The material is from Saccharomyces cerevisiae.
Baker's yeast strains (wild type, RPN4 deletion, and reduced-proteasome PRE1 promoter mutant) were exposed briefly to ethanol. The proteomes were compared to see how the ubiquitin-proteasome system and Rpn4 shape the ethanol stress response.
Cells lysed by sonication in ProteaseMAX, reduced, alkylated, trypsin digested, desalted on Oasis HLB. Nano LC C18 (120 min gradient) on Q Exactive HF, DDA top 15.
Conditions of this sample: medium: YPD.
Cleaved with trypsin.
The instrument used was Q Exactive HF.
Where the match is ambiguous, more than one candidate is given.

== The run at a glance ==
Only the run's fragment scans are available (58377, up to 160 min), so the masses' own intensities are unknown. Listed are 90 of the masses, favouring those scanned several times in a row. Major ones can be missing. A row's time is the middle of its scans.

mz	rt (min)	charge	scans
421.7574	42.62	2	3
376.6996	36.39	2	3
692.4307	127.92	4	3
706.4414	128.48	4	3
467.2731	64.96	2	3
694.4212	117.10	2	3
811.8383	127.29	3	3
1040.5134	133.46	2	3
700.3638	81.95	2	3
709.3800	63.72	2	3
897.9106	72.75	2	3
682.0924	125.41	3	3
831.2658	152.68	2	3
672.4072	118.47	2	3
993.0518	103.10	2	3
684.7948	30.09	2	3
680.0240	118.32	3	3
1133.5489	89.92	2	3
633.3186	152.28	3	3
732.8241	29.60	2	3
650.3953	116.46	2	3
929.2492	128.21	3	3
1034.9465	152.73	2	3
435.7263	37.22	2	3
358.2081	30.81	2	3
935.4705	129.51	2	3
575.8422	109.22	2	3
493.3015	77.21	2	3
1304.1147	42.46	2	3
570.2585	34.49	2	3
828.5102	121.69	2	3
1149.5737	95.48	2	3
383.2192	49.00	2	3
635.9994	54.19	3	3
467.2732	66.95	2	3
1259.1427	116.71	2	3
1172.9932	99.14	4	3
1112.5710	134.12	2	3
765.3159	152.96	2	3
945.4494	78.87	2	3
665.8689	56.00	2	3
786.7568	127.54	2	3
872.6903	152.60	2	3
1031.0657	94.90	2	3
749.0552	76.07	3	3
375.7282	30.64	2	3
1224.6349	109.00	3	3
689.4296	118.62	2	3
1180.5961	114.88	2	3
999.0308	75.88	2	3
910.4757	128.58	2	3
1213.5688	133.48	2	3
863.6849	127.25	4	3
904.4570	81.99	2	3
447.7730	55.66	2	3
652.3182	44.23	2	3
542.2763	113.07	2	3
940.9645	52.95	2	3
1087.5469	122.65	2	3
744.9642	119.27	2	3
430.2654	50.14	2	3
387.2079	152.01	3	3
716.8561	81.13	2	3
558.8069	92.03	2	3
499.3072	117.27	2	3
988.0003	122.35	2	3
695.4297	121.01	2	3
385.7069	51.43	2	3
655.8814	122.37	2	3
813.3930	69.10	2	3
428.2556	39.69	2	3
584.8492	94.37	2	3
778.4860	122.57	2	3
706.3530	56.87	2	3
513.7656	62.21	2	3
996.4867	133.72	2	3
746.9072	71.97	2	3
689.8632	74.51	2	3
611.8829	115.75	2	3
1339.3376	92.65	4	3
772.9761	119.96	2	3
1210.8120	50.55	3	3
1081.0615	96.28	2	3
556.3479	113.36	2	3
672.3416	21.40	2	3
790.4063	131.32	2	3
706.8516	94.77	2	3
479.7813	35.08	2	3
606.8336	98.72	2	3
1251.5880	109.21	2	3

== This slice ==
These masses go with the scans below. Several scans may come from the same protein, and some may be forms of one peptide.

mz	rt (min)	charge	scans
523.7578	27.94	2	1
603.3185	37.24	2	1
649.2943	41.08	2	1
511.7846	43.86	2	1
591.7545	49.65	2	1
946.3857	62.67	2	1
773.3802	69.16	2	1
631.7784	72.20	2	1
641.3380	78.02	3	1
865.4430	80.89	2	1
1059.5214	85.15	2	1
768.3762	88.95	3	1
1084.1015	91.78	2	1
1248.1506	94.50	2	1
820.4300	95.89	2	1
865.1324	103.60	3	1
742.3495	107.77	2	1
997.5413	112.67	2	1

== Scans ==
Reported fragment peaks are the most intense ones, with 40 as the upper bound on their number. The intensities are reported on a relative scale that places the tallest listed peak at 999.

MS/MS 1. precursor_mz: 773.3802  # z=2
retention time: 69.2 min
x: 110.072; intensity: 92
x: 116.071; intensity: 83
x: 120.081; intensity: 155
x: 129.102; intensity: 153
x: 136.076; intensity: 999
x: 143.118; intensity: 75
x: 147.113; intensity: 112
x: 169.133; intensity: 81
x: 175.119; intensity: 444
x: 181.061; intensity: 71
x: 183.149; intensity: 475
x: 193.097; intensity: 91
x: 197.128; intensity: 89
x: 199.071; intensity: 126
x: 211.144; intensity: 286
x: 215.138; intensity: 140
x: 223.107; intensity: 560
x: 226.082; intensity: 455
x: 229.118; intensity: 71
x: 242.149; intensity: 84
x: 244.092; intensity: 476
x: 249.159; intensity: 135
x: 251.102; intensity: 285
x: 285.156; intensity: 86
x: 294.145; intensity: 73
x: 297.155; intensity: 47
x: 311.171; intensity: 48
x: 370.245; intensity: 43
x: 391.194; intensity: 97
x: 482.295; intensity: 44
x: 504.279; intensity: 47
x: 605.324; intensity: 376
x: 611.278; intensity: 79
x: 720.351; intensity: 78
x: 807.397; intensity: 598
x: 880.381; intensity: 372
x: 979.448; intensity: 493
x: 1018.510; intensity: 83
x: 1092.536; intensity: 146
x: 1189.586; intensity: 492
Proposed peptide: ENLPIVC[Carbamidomethyl]DTITDR
Chance of being right: 99%
Source protein: Nucleosome assembly protein (NAP1, P25293)
Peaks accounted for:
m/z 175.119: y1
m/z 226.082: b2-H2O
m/z 244.092: b2
m/z 391.194: y3
m/z 504.279: y4
m/z 605.324: y5
m/z 720.351: y6
m/z 880.381: y7
m/z 979.448: y8
m/z 1092.536: y9
m/z 1189.586: y10

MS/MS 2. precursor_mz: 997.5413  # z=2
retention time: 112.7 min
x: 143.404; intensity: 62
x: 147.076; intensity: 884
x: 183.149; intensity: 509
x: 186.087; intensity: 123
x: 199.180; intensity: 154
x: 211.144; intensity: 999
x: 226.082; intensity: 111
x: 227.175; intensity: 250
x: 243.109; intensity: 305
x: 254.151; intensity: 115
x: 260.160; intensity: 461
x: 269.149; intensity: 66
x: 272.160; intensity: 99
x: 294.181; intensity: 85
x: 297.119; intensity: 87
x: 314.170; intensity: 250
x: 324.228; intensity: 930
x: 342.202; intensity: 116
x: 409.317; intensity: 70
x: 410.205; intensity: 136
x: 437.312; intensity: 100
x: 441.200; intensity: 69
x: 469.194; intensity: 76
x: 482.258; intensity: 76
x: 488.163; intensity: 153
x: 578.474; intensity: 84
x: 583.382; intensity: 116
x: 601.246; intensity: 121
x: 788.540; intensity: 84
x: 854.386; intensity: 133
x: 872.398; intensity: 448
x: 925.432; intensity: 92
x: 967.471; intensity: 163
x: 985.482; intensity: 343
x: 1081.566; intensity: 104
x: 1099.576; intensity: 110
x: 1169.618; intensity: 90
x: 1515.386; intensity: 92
Proposed peptide: IGTINEEDILANQPLLLQ
Chance of being right: 90%
Source protein: Nucleosome assembly protein (NAP1, P25293)
Peaks accounted for:
m/z 147.076: y1
m/z 254.151: b3-H2O
m/z 260.160: y2
m/z 272.160: b3
m/z 324.228: int PLL
m/z 342.202: int DIL
m/z 437.312: int PLLL
m/z 482.258: b5-NH3
m/z 488.163: int NEED
m/z 583.382: y5
m/z 854.386: b8-H2O
m/z 872.398: b8
m/z 967.471: b9-H2O
m/z 985.482: b9
m/z 1169.618: b11

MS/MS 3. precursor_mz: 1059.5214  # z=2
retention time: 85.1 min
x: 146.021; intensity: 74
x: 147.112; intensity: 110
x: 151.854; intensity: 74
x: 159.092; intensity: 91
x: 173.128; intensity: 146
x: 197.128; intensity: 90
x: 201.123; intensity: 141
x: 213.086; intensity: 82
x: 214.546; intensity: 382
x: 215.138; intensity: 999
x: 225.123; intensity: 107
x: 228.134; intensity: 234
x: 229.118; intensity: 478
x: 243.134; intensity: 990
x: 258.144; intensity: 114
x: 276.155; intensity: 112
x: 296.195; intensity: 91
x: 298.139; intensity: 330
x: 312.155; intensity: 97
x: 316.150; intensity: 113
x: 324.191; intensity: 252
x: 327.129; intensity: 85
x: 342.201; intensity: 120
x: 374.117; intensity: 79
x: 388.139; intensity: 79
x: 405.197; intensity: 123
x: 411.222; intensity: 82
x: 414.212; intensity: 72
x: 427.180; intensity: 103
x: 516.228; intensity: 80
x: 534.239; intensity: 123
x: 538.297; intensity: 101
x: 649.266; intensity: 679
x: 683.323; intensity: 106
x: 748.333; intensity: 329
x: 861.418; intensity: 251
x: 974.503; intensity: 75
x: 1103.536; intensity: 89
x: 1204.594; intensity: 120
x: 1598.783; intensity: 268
Proposed peptide: EIVESLNETELLVDEEEK
Chance of being right: 99%
Source protein: Nucleosome assembly protein (NAP1, P25293)
Peaks accounted for:
m/z 147.112: y1
m/z 173.128: int SL-CO
m/z 201.123: int SL
m/z 215.138: a2
m/z 225.123: b2-H2O
m/z 228.134: int LN
m/z 229.118: int VE
m/z 243.134: b2
m/z 258.144: y2-H2O
m/z 276.155: y2
m/z 298.139: int VES-H2O
m/z 316.150: int VES
m/z 324.191: b3-H2O
m/z 342.201: b3
m/z 374.117: int DEE
m/z 405.197: y3
m/z 516.228: y4-H2O
m/z 534.239: y4
m/z 649.266: y5
m/z 748.333: y6
m/z 861.418: y7
m/z 974.503: y8
m/z 1103.536: y9
m/z 1204.594: y10

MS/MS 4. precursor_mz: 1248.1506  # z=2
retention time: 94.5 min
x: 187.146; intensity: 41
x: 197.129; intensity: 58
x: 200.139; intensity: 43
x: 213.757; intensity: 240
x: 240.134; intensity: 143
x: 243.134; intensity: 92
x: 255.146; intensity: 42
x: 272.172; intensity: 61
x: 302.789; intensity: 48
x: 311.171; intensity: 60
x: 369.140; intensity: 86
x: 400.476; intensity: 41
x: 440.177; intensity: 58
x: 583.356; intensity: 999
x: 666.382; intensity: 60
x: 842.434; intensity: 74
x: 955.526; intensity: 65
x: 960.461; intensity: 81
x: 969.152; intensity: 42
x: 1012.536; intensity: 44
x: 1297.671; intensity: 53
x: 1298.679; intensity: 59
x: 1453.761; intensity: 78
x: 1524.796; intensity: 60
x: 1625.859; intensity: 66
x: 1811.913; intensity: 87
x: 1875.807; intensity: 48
Proposed peptide: ELITNIGETAGVVQDIGSDPTLPR
Chance of being right: 90%
Source protein: DNA-directed RNA polymerase II subunit RPB9 (RPB9, P27999)
Peaks accounted for:
m/z 243.134: b2
m/z 255.146: y2-NH3
m/z 272.172: y2
m/z 583.356: y5
m/z 666.382: b6-H2O
m/z 842.434: y8
m/z 955.526: y9
m/z 1297.671: y12
m/z 1298.679: y12 iso1
m/z 1453.761: y14
m/z 1524.796: y15
m/z 1625.859: y16
m/z 1811.913: y18

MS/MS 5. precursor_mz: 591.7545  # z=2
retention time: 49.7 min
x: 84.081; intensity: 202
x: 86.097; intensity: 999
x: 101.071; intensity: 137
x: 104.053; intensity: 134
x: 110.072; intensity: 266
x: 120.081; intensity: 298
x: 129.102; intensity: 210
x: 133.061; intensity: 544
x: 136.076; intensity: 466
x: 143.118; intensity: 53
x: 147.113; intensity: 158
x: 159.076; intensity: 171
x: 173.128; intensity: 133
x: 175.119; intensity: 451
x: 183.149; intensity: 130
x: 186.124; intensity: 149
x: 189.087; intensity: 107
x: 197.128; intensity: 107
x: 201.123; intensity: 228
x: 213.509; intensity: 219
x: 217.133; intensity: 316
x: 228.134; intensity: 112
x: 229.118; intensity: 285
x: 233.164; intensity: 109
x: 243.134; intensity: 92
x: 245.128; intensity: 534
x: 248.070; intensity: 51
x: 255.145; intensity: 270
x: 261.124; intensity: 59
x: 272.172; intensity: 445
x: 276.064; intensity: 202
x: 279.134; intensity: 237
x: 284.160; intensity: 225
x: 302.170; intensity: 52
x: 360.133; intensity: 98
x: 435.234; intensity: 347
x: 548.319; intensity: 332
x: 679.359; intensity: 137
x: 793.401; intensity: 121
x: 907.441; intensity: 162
Proposed peptide: DC[Carbamidomethyl]NNMLYPR
Chance of being right: 99%
Source protein: DNA-directed RNA polymerase II subunit RPB9 (RPB9, P27999)
Peaks accounted for:
m/z 86.097: imm. L/I
m/z 104.053: imm. M
m/z 136.076: imm. Y
m/z 175.119: y1
m/z 248.070: a2
m/z 255.145: y2-NH3
m/z 261.124: int YP
m/z 272.172: y2
m/z 276.064: b2
m/z 360.133: int NNM
m/z 435.234: y3
m/z 548.319: y4
m/z 679.359: y5
m/z 793.401: y6
m/z 907.441: y7

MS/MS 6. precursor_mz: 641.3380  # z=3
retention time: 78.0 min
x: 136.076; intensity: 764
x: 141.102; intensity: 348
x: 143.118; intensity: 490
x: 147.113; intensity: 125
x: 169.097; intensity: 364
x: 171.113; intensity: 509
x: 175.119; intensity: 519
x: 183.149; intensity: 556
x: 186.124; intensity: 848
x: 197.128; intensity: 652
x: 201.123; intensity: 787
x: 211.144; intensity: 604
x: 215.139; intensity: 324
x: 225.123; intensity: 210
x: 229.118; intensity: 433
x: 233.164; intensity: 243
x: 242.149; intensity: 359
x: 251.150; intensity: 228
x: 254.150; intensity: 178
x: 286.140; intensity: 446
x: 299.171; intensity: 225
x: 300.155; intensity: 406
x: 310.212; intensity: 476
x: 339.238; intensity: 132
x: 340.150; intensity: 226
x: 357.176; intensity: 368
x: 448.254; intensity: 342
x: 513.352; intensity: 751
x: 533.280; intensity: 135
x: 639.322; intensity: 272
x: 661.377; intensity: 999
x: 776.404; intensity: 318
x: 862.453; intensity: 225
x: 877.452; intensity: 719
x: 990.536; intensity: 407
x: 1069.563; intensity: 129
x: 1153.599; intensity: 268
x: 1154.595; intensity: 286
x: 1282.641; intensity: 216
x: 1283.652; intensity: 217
Proposed peptide: LQDIGLEYLTDGRPGFK
Chance of being right: 99%
Source protein: Nucleosome assembly protein (NAP1, P25293)
Peaks accounted for:
m/z 136.076: imm. Y
m/z 147.113: y1
m/z 225.123: b2-NH3
m/z 242.149: b2
m/z 286.140: int DIG
m/z 300.155: int GLE
m/z 340.150: b3-NH3
m/z 357.176: b3
m/z 448.254: y4
m/z 661.377: y6
m/z 776.404: y7
m/z 877.452: y8
m/z 990.536: y9
m/z 1153.599: y10
m/z 1154.595: y10 iso1
m/z 1282.641: y11
m/z 1283.652: y11 iso1

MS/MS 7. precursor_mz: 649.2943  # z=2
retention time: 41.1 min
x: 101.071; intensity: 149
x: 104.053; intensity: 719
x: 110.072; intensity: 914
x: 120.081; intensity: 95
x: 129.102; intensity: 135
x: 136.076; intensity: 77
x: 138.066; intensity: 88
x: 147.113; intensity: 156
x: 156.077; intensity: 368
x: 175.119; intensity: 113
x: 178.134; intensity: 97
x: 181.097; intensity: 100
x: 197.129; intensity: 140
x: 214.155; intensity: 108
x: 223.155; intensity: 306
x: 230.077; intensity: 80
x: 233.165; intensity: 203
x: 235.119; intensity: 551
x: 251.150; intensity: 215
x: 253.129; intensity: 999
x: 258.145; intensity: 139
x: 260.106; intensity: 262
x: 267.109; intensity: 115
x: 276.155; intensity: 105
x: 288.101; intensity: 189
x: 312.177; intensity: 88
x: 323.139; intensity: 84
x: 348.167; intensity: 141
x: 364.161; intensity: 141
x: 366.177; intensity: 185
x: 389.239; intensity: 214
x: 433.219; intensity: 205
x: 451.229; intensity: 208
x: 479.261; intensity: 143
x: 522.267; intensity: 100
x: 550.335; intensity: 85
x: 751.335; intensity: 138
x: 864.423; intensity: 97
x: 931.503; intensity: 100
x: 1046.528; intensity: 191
Proposed peptide: SSMQIDNAPTPH
Chance of being right: 99%
Source protein: Nucleosome assembly protein (NAP1, P25293)
Peaks accounted for:
m/z 101.071: imm. Q
m/z 104.053: imm. M
m/z 110.072: imm. H
m/z 138.066: y1-H2O
m/z 156.077: y1
m/z 230.077: int DN
m/z 235.119: y2-H2O
m/z 253.129: y2
m/z 260.106: int MQ
m/z 288.101: b3-H2O
m/z 433.219: y4-H2O
m/z 451.229: y4
m/z 522.267: y5
m/z 751.335: y7
m/z 864.423: y8

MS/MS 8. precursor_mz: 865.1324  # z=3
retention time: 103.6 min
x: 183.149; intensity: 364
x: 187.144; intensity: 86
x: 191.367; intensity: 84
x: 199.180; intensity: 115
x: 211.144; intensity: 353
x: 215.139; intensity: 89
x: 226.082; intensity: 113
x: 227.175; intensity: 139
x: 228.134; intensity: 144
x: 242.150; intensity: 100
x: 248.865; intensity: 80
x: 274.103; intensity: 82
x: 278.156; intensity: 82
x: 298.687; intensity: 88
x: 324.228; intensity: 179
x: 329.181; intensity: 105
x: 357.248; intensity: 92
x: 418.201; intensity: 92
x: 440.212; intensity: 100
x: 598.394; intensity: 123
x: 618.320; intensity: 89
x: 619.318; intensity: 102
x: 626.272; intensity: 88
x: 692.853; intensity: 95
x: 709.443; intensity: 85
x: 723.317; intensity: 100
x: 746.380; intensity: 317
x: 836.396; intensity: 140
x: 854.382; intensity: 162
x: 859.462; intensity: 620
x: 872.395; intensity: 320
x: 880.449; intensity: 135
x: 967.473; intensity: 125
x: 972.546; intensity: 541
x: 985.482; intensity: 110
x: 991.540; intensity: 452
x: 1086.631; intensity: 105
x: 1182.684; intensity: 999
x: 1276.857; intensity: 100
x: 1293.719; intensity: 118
Relative to scan 2, this peptide measures about 599.31 Da heavier. Recurring here: that scan's b8 and b9. Moved by the same mass: scan 2's y1 to 746.380 (y6 here), y2 to 859.462 (y7 here), y5 to 1182.684 (y10 here).
Proposed peptide: IGTINEEDILANQPLLLQSIQDR
Chance of being right: 90%
Source protein: Nucleosome assembly protein (NAP1, P25293)
Peaks accounted for:
m/z 183.149: int PL-CO
m/z 187.144: int TI-CO
m/z 199.180: int IL-CO
m/z 211.144: int PL
m/z 215.139: int TI
m/z 227.175: int IL
m/z 228.134: int IN
m/z 242.150: int LQ
m/z 324.228: int PLL
m/z 329.181: int TIN
m/z 418.201: y3
m/z 618.320: y5
m/z 746.380: y6
m/z 854.382: b8-H2O
m/z 859.462: y7
m/z 872.395: b8
m/z 967.473: b9-H2O
m/z 972.546: y8
m/z 985.482: b9
m/z 1182.684: y10
m/z 1293.719: y11-NH3

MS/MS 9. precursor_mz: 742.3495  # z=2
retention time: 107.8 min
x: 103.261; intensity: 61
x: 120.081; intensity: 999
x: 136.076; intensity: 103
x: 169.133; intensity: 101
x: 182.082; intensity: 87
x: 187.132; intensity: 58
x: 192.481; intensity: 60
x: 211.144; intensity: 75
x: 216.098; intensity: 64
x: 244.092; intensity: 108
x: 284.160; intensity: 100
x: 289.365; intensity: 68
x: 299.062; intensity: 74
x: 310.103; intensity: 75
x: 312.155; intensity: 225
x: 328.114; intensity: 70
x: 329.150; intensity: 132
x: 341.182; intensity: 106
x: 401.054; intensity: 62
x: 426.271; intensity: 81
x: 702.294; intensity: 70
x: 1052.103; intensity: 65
Proposed peptide: NEETDLPVSGLFY
Chance of being right: 85%
Source protein: Thioredoxin reductase 1 (TRR1, P29509)
Peaks accounted for:
m/z 120.081: imm. F
m/z 136.076: imm. Y
m/z 182.082: y1
m/z 211.144: int LP
m/z 216.098: a2
m/z 244.092: b2
m/z 284.160: int PVS
m/z 329.150: y2
m/z 341.182: int PVSG
m/z 702.294: b6

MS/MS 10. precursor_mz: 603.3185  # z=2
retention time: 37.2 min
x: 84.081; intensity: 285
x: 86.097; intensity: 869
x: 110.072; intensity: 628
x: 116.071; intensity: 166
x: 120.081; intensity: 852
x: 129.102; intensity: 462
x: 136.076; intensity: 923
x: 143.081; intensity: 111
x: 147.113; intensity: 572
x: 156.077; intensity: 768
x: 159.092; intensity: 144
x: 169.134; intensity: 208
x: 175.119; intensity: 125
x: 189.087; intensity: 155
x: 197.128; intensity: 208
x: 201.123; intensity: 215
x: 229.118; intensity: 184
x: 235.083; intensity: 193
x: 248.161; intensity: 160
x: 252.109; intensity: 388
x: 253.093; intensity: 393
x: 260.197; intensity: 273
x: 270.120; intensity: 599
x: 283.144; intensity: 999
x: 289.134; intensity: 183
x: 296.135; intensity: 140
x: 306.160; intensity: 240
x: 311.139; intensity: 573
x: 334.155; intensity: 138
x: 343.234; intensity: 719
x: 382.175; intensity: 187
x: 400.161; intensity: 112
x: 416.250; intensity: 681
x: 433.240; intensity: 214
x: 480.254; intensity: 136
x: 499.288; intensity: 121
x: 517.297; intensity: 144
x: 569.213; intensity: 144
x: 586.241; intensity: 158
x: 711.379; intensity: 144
Proposed peptide: FYAIGHTPATK
Chance of being right: 99%
Source protein: Thioredoxin reductase 1 (TRR1, P29509)
Peaks accounted for:
m/z 84.081: imm. K-NH3
m/z 86.097: imm. L/I
m/z 110.072: imm. H
m/z 120.081: imm. F
m/z 129.102: y1-H2O
m/z 136.076: imm. Y
m/z 147.113: y1
m/z 248.161: y2
m/z 283.144: a2
m/z 296.135: int GHT
m/z 311.139: b2
m/z 382.175: b3
m/z 416.250: y4
m/z 499.288: y5-H2O
m/z 517.297: y5
m/z 711.379: y7

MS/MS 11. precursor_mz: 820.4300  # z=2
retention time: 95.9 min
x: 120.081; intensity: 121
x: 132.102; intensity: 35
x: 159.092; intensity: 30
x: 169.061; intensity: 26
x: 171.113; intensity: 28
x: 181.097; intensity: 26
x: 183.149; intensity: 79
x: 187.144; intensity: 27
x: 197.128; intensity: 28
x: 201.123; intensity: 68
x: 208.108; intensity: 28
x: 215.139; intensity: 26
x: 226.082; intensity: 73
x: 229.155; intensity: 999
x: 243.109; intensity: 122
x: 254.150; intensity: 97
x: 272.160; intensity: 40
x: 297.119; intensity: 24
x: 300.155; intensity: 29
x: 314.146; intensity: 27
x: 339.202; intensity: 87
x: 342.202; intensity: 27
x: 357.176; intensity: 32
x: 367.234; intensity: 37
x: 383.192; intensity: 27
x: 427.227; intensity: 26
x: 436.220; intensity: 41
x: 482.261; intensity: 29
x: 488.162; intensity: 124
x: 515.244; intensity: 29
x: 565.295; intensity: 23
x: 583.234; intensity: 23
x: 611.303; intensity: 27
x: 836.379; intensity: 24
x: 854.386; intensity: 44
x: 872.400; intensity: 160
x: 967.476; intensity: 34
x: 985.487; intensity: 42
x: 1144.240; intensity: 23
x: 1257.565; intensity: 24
Compared with scan 2, the neutral mass is about 354.22 Da lighter. Shared peaks include scan 2's b3, b8 and b9. Shifted by that mass: scan 2's y5 to 229.155 (y2 here).
Proposed peptide: IGTINEEDILANQPL
Chance of being right: 90%
Source protein: Nucleosome assembly protein (NAP1, P25293)
Peaks accounted for:
m/z 132.102: y1
m/z 171.113: b2
m/z 187.144: int TI-CO
m/z 197.128: int TI-H2O
m/z 215.139: int TI
m/z 229.155: y2
m/z 243.109: int NQ
m/z 254.150: b3-H2O
m/z 272.160: b3
m/z 314.146: int ANQ
m/z 339.202: y3-H2O
m/z 342.202: int DIL
m/z 357.176: int INE
m/z 367.234: b4-H2O
m/z 427.227: int LANQ
m/z 482.261: b5-NH3
m/z 488.162: int NEED
m/z 611.303: b6-NH3
m/z 854.386: b8-H2O
m/z 872.400: b8
m/z 967.476: b9-H2O
m/z 985.487: b9

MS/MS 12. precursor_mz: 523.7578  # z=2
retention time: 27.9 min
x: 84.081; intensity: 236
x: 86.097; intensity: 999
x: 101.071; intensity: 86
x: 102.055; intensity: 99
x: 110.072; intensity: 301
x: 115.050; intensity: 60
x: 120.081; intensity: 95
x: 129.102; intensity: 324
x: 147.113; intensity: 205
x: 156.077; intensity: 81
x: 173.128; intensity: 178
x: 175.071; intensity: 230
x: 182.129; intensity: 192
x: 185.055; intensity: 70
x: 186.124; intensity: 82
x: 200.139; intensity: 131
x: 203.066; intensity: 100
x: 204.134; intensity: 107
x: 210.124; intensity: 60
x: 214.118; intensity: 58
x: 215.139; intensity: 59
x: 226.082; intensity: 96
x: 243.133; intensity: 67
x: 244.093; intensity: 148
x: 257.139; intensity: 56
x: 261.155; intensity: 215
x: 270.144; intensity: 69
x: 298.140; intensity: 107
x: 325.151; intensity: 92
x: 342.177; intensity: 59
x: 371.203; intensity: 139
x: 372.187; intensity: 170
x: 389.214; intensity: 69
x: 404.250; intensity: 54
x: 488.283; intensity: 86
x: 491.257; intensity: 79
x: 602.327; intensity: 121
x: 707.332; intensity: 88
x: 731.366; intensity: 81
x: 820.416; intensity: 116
Proposed peptide: DSLENVQNK
Chance of being right: 99%
Source protein: GTP-binding protein RHO3 (RHO3, Q00245)
Peaks accounted for:
m/z 84.081: imm. K-NH3
m/z 86.097: imm. L/I
m/z 101.071: imm. Q
m/z 102.055: imm. E
m/z 129.102: y1-H2O
m/z 147.113: y1
m/z 175.071: a2
m/z 185.055: b2-H2O
m/z 186.124: int NV-CO
m/z 203.066: b2
m/z 214.118: int NV
m/z 215.139: int LE-CO
m/z 226.082: int EN-H2O
m/z 243.133: int LE
m/z 244.093: int EN
m/z 261.155: y2
m/z 298.140: b3-H2O
m/z 342.177: int NVQ
m/z 371.203: y3-H2O
m/z 372.187: y3-NH3
m/z 389.214: y3
m/z 488.283: y4
m/z 602.327: y5
m/z 731.366: y6

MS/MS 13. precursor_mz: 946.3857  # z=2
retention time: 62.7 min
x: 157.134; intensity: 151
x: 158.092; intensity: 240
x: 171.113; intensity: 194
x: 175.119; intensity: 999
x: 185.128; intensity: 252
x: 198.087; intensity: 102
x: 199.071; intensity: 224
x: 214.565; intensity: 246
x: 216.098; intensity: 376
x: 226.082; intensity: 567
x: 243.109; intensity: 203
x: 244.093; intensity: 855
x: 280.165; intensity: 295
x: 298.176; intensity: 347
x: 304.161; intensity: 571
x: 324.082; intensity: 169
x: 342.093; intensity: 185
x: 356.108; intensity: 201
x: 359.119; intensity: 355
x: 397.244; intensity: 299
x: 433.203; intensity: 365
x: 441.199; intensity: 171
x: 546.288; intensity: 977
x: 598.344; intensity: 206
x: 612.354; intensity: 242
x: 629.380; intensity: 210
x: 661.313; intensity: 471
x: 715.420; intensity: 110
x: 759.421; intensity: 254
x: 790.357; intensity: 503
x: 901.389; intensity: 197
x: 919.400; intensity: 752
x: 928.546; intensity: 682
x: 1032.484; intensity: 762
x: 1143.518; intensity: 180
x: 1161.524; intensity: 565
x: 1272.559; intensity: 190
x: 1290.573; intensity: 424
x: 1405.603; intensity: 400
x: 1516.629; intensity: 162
Proposed peptide: NEDQDEELEEDLEER
Chance of being right: 99%
Source protein: Nucleosome assembly protein (NAP1, P25293)
Peaks accounted for:
m/z 158.092: y1-NH3
m/z 175.119: y1
m/z 216.098: a2
m/z 226.082: b2-H2O
m/z 244.093: b2
m/z 304.161: y2
m/z 342.093: b3-NH3
m/z 359.119: b3
m/z 433.203: y3
m/z 546.288: y4
m/z 661.313: y5
m/z 790.357: y6
m/z 901.389: y7-H2O
m/z 919.400: y7
m/z 1032.484: y8
m/z 1143.518: y9-H2O
m/z 1161.524: y9
m/z 1272.559: y10-H2O
m/z 1290.573: y10
m/z 1405.603: y11
m/z 1516.629: y12-NH3

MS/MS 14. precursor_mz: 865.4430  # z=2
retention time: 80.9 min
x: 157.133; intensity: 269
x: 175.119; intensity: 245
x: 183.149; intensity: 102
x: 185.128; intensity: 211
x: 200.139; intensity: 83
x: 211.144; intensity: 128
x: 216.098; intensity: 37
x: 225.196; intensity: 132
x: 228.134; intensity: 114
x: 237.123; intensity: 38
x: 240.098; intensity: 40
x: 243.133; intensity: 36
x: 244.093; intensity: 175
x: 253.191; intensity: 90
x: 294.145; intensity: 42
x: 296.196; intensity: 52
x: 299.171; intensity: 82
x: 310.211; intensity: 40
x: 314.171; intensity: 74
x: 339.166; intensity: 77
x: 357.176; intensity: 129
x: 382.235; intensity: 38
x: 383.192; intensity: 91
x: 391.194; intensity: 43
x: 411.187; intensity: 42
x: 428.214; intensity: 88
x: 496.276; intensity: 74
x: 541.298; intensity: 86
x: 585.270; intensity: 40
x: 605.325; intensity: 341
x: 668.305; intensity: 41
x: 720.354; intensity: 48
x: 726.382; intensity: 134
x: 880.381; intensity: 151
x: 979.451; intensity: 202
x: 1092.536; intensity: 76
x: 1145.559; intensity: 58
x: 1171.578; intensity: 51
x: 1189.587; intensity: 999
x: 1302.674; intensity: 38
Relative to scan 1, the neutral mass is about 184.13 Da heavier. Recurring here: that scan's y1, y3, y5, y6, y7, y8, y9 and y10. Shifted by that mass: scan 1's b2 to 428.214 (b4 here).
Proposed peptide: ALENLPIVC[Carbamidomethyl]DTITDR
Chance of being right: 99%
Source protein: Nucleosome assembly protein (NAP1, P25293)
Peaks accounted for:
m/z 157.133: a2
m/z 175.119: y1
m/z 183.149: int LP-CO
m/z 185.128: b2
m/z 200.139: int NL-CO
m/z 211.144: int LP
m/z 216.098: int EN-CO
m/z 228.134: int NL
m/z 243.133: int LE
m/z 244.093: int EN
m/z 310.211: int PIV
m/z 314.171: b3
m/z 339.166: int LEN-H2O
m/z 357.176: int LEN
m/z 391.194: y3
m/z 411.187: b4-NH3
m/z 428.214: b4
m/z 541.298: b5
m/z 585.270: int PIVC[Carbamidomethyl]D
m/z 605.325: y5
m/z 720.354: y6
m/z 880.381: y7
m/z 979.451: y8
m/z 1092.536: y9
m/z 1171.578: y10-H2O
m/z 1189.587: y10
m/z 1302.674: y11

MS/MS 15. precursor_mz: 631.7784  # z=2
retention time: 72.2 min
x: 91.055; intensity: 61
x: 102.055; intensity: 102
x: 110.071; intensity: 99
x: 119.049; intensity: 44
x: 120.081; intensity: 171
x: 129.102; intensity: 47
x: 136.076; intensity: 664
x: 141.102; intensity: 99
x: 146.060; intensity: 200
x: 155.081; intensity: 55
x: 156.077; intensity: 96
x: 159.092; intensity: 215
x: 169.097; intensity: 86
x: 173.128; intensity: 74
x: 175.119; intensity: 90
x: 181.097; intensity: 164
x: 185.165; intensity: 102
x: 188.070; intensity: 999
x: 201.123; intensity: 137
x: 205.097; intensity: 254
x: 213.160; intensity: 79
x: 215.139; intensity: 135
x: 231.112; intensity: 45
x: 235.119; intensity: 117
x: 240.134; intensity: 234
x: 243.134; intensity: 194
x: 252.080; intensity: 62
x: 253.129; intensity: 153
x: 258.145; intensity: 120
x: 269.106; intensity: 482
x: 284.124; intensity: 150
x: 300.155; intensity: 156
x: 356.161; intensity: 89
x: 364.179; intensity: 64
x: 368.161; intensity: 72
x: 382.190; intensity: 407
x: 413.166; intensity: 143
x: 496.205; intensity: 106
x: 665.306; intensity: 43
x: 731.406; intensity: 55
Proposed peptide: MHLPGEETYW
Chance of being right: 99%
Source protein: Thioredoxin reductase 1 (TRR1, P29509) (or a close relative)
Peaks accounted for:
m/z 102.055: imm. E
m/z 110.071: imm. H
m/z 136.076: imm. Y
m/z 159.092: imm. W
m/z 205.097: y1
m/z 269.106: b2
m/z 284.124: int PGE
m/z 364.179: b3-H2O
m/z 368.161: y2
m/z 382.190: b3
m/z 413.166: int PGEE
m/z 665.306: b6

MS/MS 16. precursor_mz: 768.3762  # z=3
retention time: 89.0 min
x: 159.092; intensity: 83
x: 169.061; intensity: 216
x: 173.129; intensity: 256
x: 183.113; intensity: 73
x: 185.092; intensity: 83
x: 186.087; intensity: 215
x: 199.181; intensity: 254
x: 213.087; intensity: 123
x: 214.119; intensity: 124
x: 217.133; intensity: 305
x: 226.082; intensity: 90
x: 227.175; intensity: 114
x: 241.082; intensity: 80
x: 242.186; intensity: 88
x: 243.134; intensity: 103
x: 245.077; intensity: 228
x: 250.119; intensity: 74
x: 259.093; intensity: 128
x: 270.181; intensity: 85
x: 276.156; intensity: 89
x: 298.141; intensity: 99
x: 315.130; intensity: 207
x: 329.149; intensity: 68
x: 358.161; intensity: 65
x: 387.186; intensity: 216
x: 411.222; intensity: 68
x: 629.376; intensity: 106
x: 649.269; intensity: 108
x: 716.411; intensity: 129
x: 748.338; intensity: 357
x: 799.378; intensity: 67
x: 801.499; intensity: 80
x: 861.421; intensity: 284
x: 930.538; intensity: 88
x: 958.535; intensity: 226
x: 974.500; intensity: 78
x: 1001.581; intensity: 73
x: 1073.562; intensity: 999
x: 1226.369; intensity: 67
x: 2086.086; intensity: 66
Compared with scan 3, this peptide measures about 185.08 Da heavier. Shared peaks include that scan's y2, y5, y6, y7 and y8.
Proposed peptide: GQEIVESLNETELLVDEEEK
Chance of being right: 90%
Source protein: Nucleosome assembly protein (NAP1, P25293)
Peaks accounted for:
m/z 169.061: b2-NH3
m/z 186.087: b2
m/z 276.156: y2
m/z 315.130: b3
m/z 387.186: y3-H2O
m/z 649.269: y5
m/z 748.338: y6
m/z 861.421: y7
m/z 974.500: y8

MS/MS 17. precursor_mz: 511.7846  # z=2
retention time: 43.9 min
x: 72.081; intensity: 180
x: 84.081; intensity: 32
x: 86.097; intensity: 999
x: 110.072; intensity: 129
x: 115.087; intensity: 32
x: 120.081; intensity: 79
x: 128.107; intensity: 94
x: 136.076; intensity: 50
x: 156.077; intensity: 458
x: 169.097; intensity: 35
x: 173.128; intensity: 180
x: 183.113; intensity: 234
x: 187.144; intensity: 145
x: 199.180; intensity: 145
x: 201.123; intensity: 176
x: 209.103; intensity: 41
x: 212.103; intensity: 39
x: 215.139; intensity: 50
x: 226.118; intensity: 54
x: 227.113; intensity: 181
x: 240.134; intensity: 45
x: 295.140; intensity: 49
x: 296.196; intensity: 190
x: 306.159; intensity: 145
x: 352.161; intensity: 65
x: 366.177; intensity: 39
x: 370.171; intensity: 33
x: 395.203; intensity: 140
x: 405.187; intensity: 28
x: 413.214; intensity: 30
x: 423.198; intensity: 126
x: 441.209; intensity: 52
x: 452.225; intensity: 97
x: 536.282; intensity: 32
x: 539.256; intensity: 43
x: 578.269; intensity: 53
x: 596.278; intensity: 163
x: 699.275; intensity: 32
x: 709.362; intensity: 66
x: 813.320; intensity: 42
Proposed peptide: VTIIGSGPAAH
Chance of being right: 99%
Source protein: Thioredoxin reductase 1 (TRR1, P29509) (or a close relative)
Peaks accounted for:
m/z 72.081: imm. V
m/z 86.097: imm. L/I
m/z 110.072: imm. H
m/z 156.077: y1
m/z 169.097: int PA
m/z 173.128: a2
m/z 183.113: b2-H2O
m/z 187.144: int TI-CO
m/z 201.123: b2
m/z 209.103: y2-H2O
m/z 215.139: int TI
m/z 226.118: int GPA
m/z 227.113: y2
m/z 240.134: int PAA
m/z 296.196: b3-H2O
m/z 395.203: y4
m/z 452.225: y5
m/z 539.256: y6
m/z 578.269: y7-H2O
m/z 596.278: y7
m/z 709.362: y8

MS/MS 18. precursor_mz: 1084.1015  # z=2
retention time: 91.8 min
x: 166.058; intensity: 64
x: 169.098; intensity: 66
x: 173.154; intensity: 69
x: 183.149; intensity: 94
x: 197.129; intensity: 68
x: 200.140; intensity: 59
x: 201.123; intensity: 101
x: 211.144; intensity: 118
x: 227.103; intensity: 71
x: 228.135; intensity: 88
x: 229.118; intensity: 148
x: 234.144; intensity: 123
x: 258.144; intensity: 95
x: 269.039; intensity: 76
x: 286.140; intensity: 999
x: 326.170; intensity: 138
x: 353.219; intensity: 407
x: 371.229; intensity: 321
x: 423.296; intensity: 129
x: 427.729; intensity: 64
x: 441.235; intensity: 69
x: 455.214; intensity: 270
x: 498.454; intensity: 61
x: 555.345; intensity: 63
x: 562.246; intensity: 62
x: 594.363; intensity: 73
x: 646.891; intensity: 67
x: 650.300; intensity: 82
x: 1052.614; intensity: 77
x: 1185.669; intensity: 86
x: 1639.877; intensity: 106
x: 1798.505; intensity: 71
Proposed peptide: IDGIKPLDEPVLLLSDDVSK with an M+1 precursor
Chance of being right: 75%
Source protein: A-factor-processing enzyme (STE23, Q06010), if the peptide is right
Peaks accounted for:
m/z 201.123: a2
m/z 229.118: b2
m/z 234.144: y2
m/z 258.144: a3
m/z 286.140: b3
m/z 326.170: int PLD
m/z 423.296: int PVLL
m/z 455.214: int PLDE
m/z 650.300: y6
m/z 1185.669: y11
m/z 1639.877: y15

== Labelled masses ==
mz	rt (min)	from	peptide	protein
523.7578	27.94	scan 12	DSLENVQNK	RHO3
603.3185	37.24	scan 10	FYAIGHTPATK	TRR1
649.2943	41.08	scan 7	SSMQIDNAPTPH	NAP1
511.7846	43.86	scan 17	VTIIGSGPAAH	TRR1 (or a close relative)
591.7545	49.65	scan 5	DC[Carbamidomethyl]NNMLYPR	RPB9
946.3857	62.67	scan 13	NEDQDEELEEDLEER	NAP1
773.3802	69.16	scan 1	ENLPIVC[Carbamidomethyl]DTITDR	NAP1
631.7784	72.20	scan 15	MHLPGEETYW	TRR1 (or a close relative)
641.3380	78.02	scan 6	LQDIGLEYLTDGRPGFK	NAP1
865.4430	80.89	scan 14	ALENLPIVC[Carbamidomethyl]DTITDR	NAP1
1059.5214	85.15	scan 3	EIVESLNETELLVDEEEK	NAP1
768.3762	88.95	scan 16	GQEIVESLNETELLVDEEEK	NAP1
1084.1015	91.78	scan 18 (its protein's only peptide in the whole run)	IDGIKPLDEPVLLLSDDVSK with an M+1 precursor (uncertain)	STE23, if the peptide is right (rests on one peptide)
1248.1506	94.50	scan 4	ELITNIGETAGVVQDIGSDPTLPR	RPB9
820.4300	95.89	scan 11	IGTINEEDILANQPL	NAP1
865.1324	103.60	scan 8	IGTINEEDILANQPLLLQSIQDR	NAP1
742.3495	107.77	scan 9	NEETDLPVSGLFY	TRR1
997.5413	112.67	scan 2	IGTINEEDILANQPLLLQ	NAP1

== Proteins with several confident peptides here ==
- Scans 1, 2, 3, 6, 7, 8, 11, 13, 14 and 16: 10 peptides of Nucleosome assembly protein (NAP1, P25293). These scans cover residues 11-22, 51-73, 153-172, 192-206, 214-230 and 323-337 of its 417 residues.
- Scans 4 and 5: 2 peptides of DNA-directed RNA polymerase II subunit RPB9 (RPB9, P27999). These scans cover residues 9-17 and 47-70 of its 122 residues.
- Scans 9, 10, 15 and 17: 4 peptides of Thioredoxin reductase 1 (TRR1, P29509). These scans cover residues 6-16, 126-135 and 234-255 of its 319 residues. 2 of the peptides could also come from a close relative.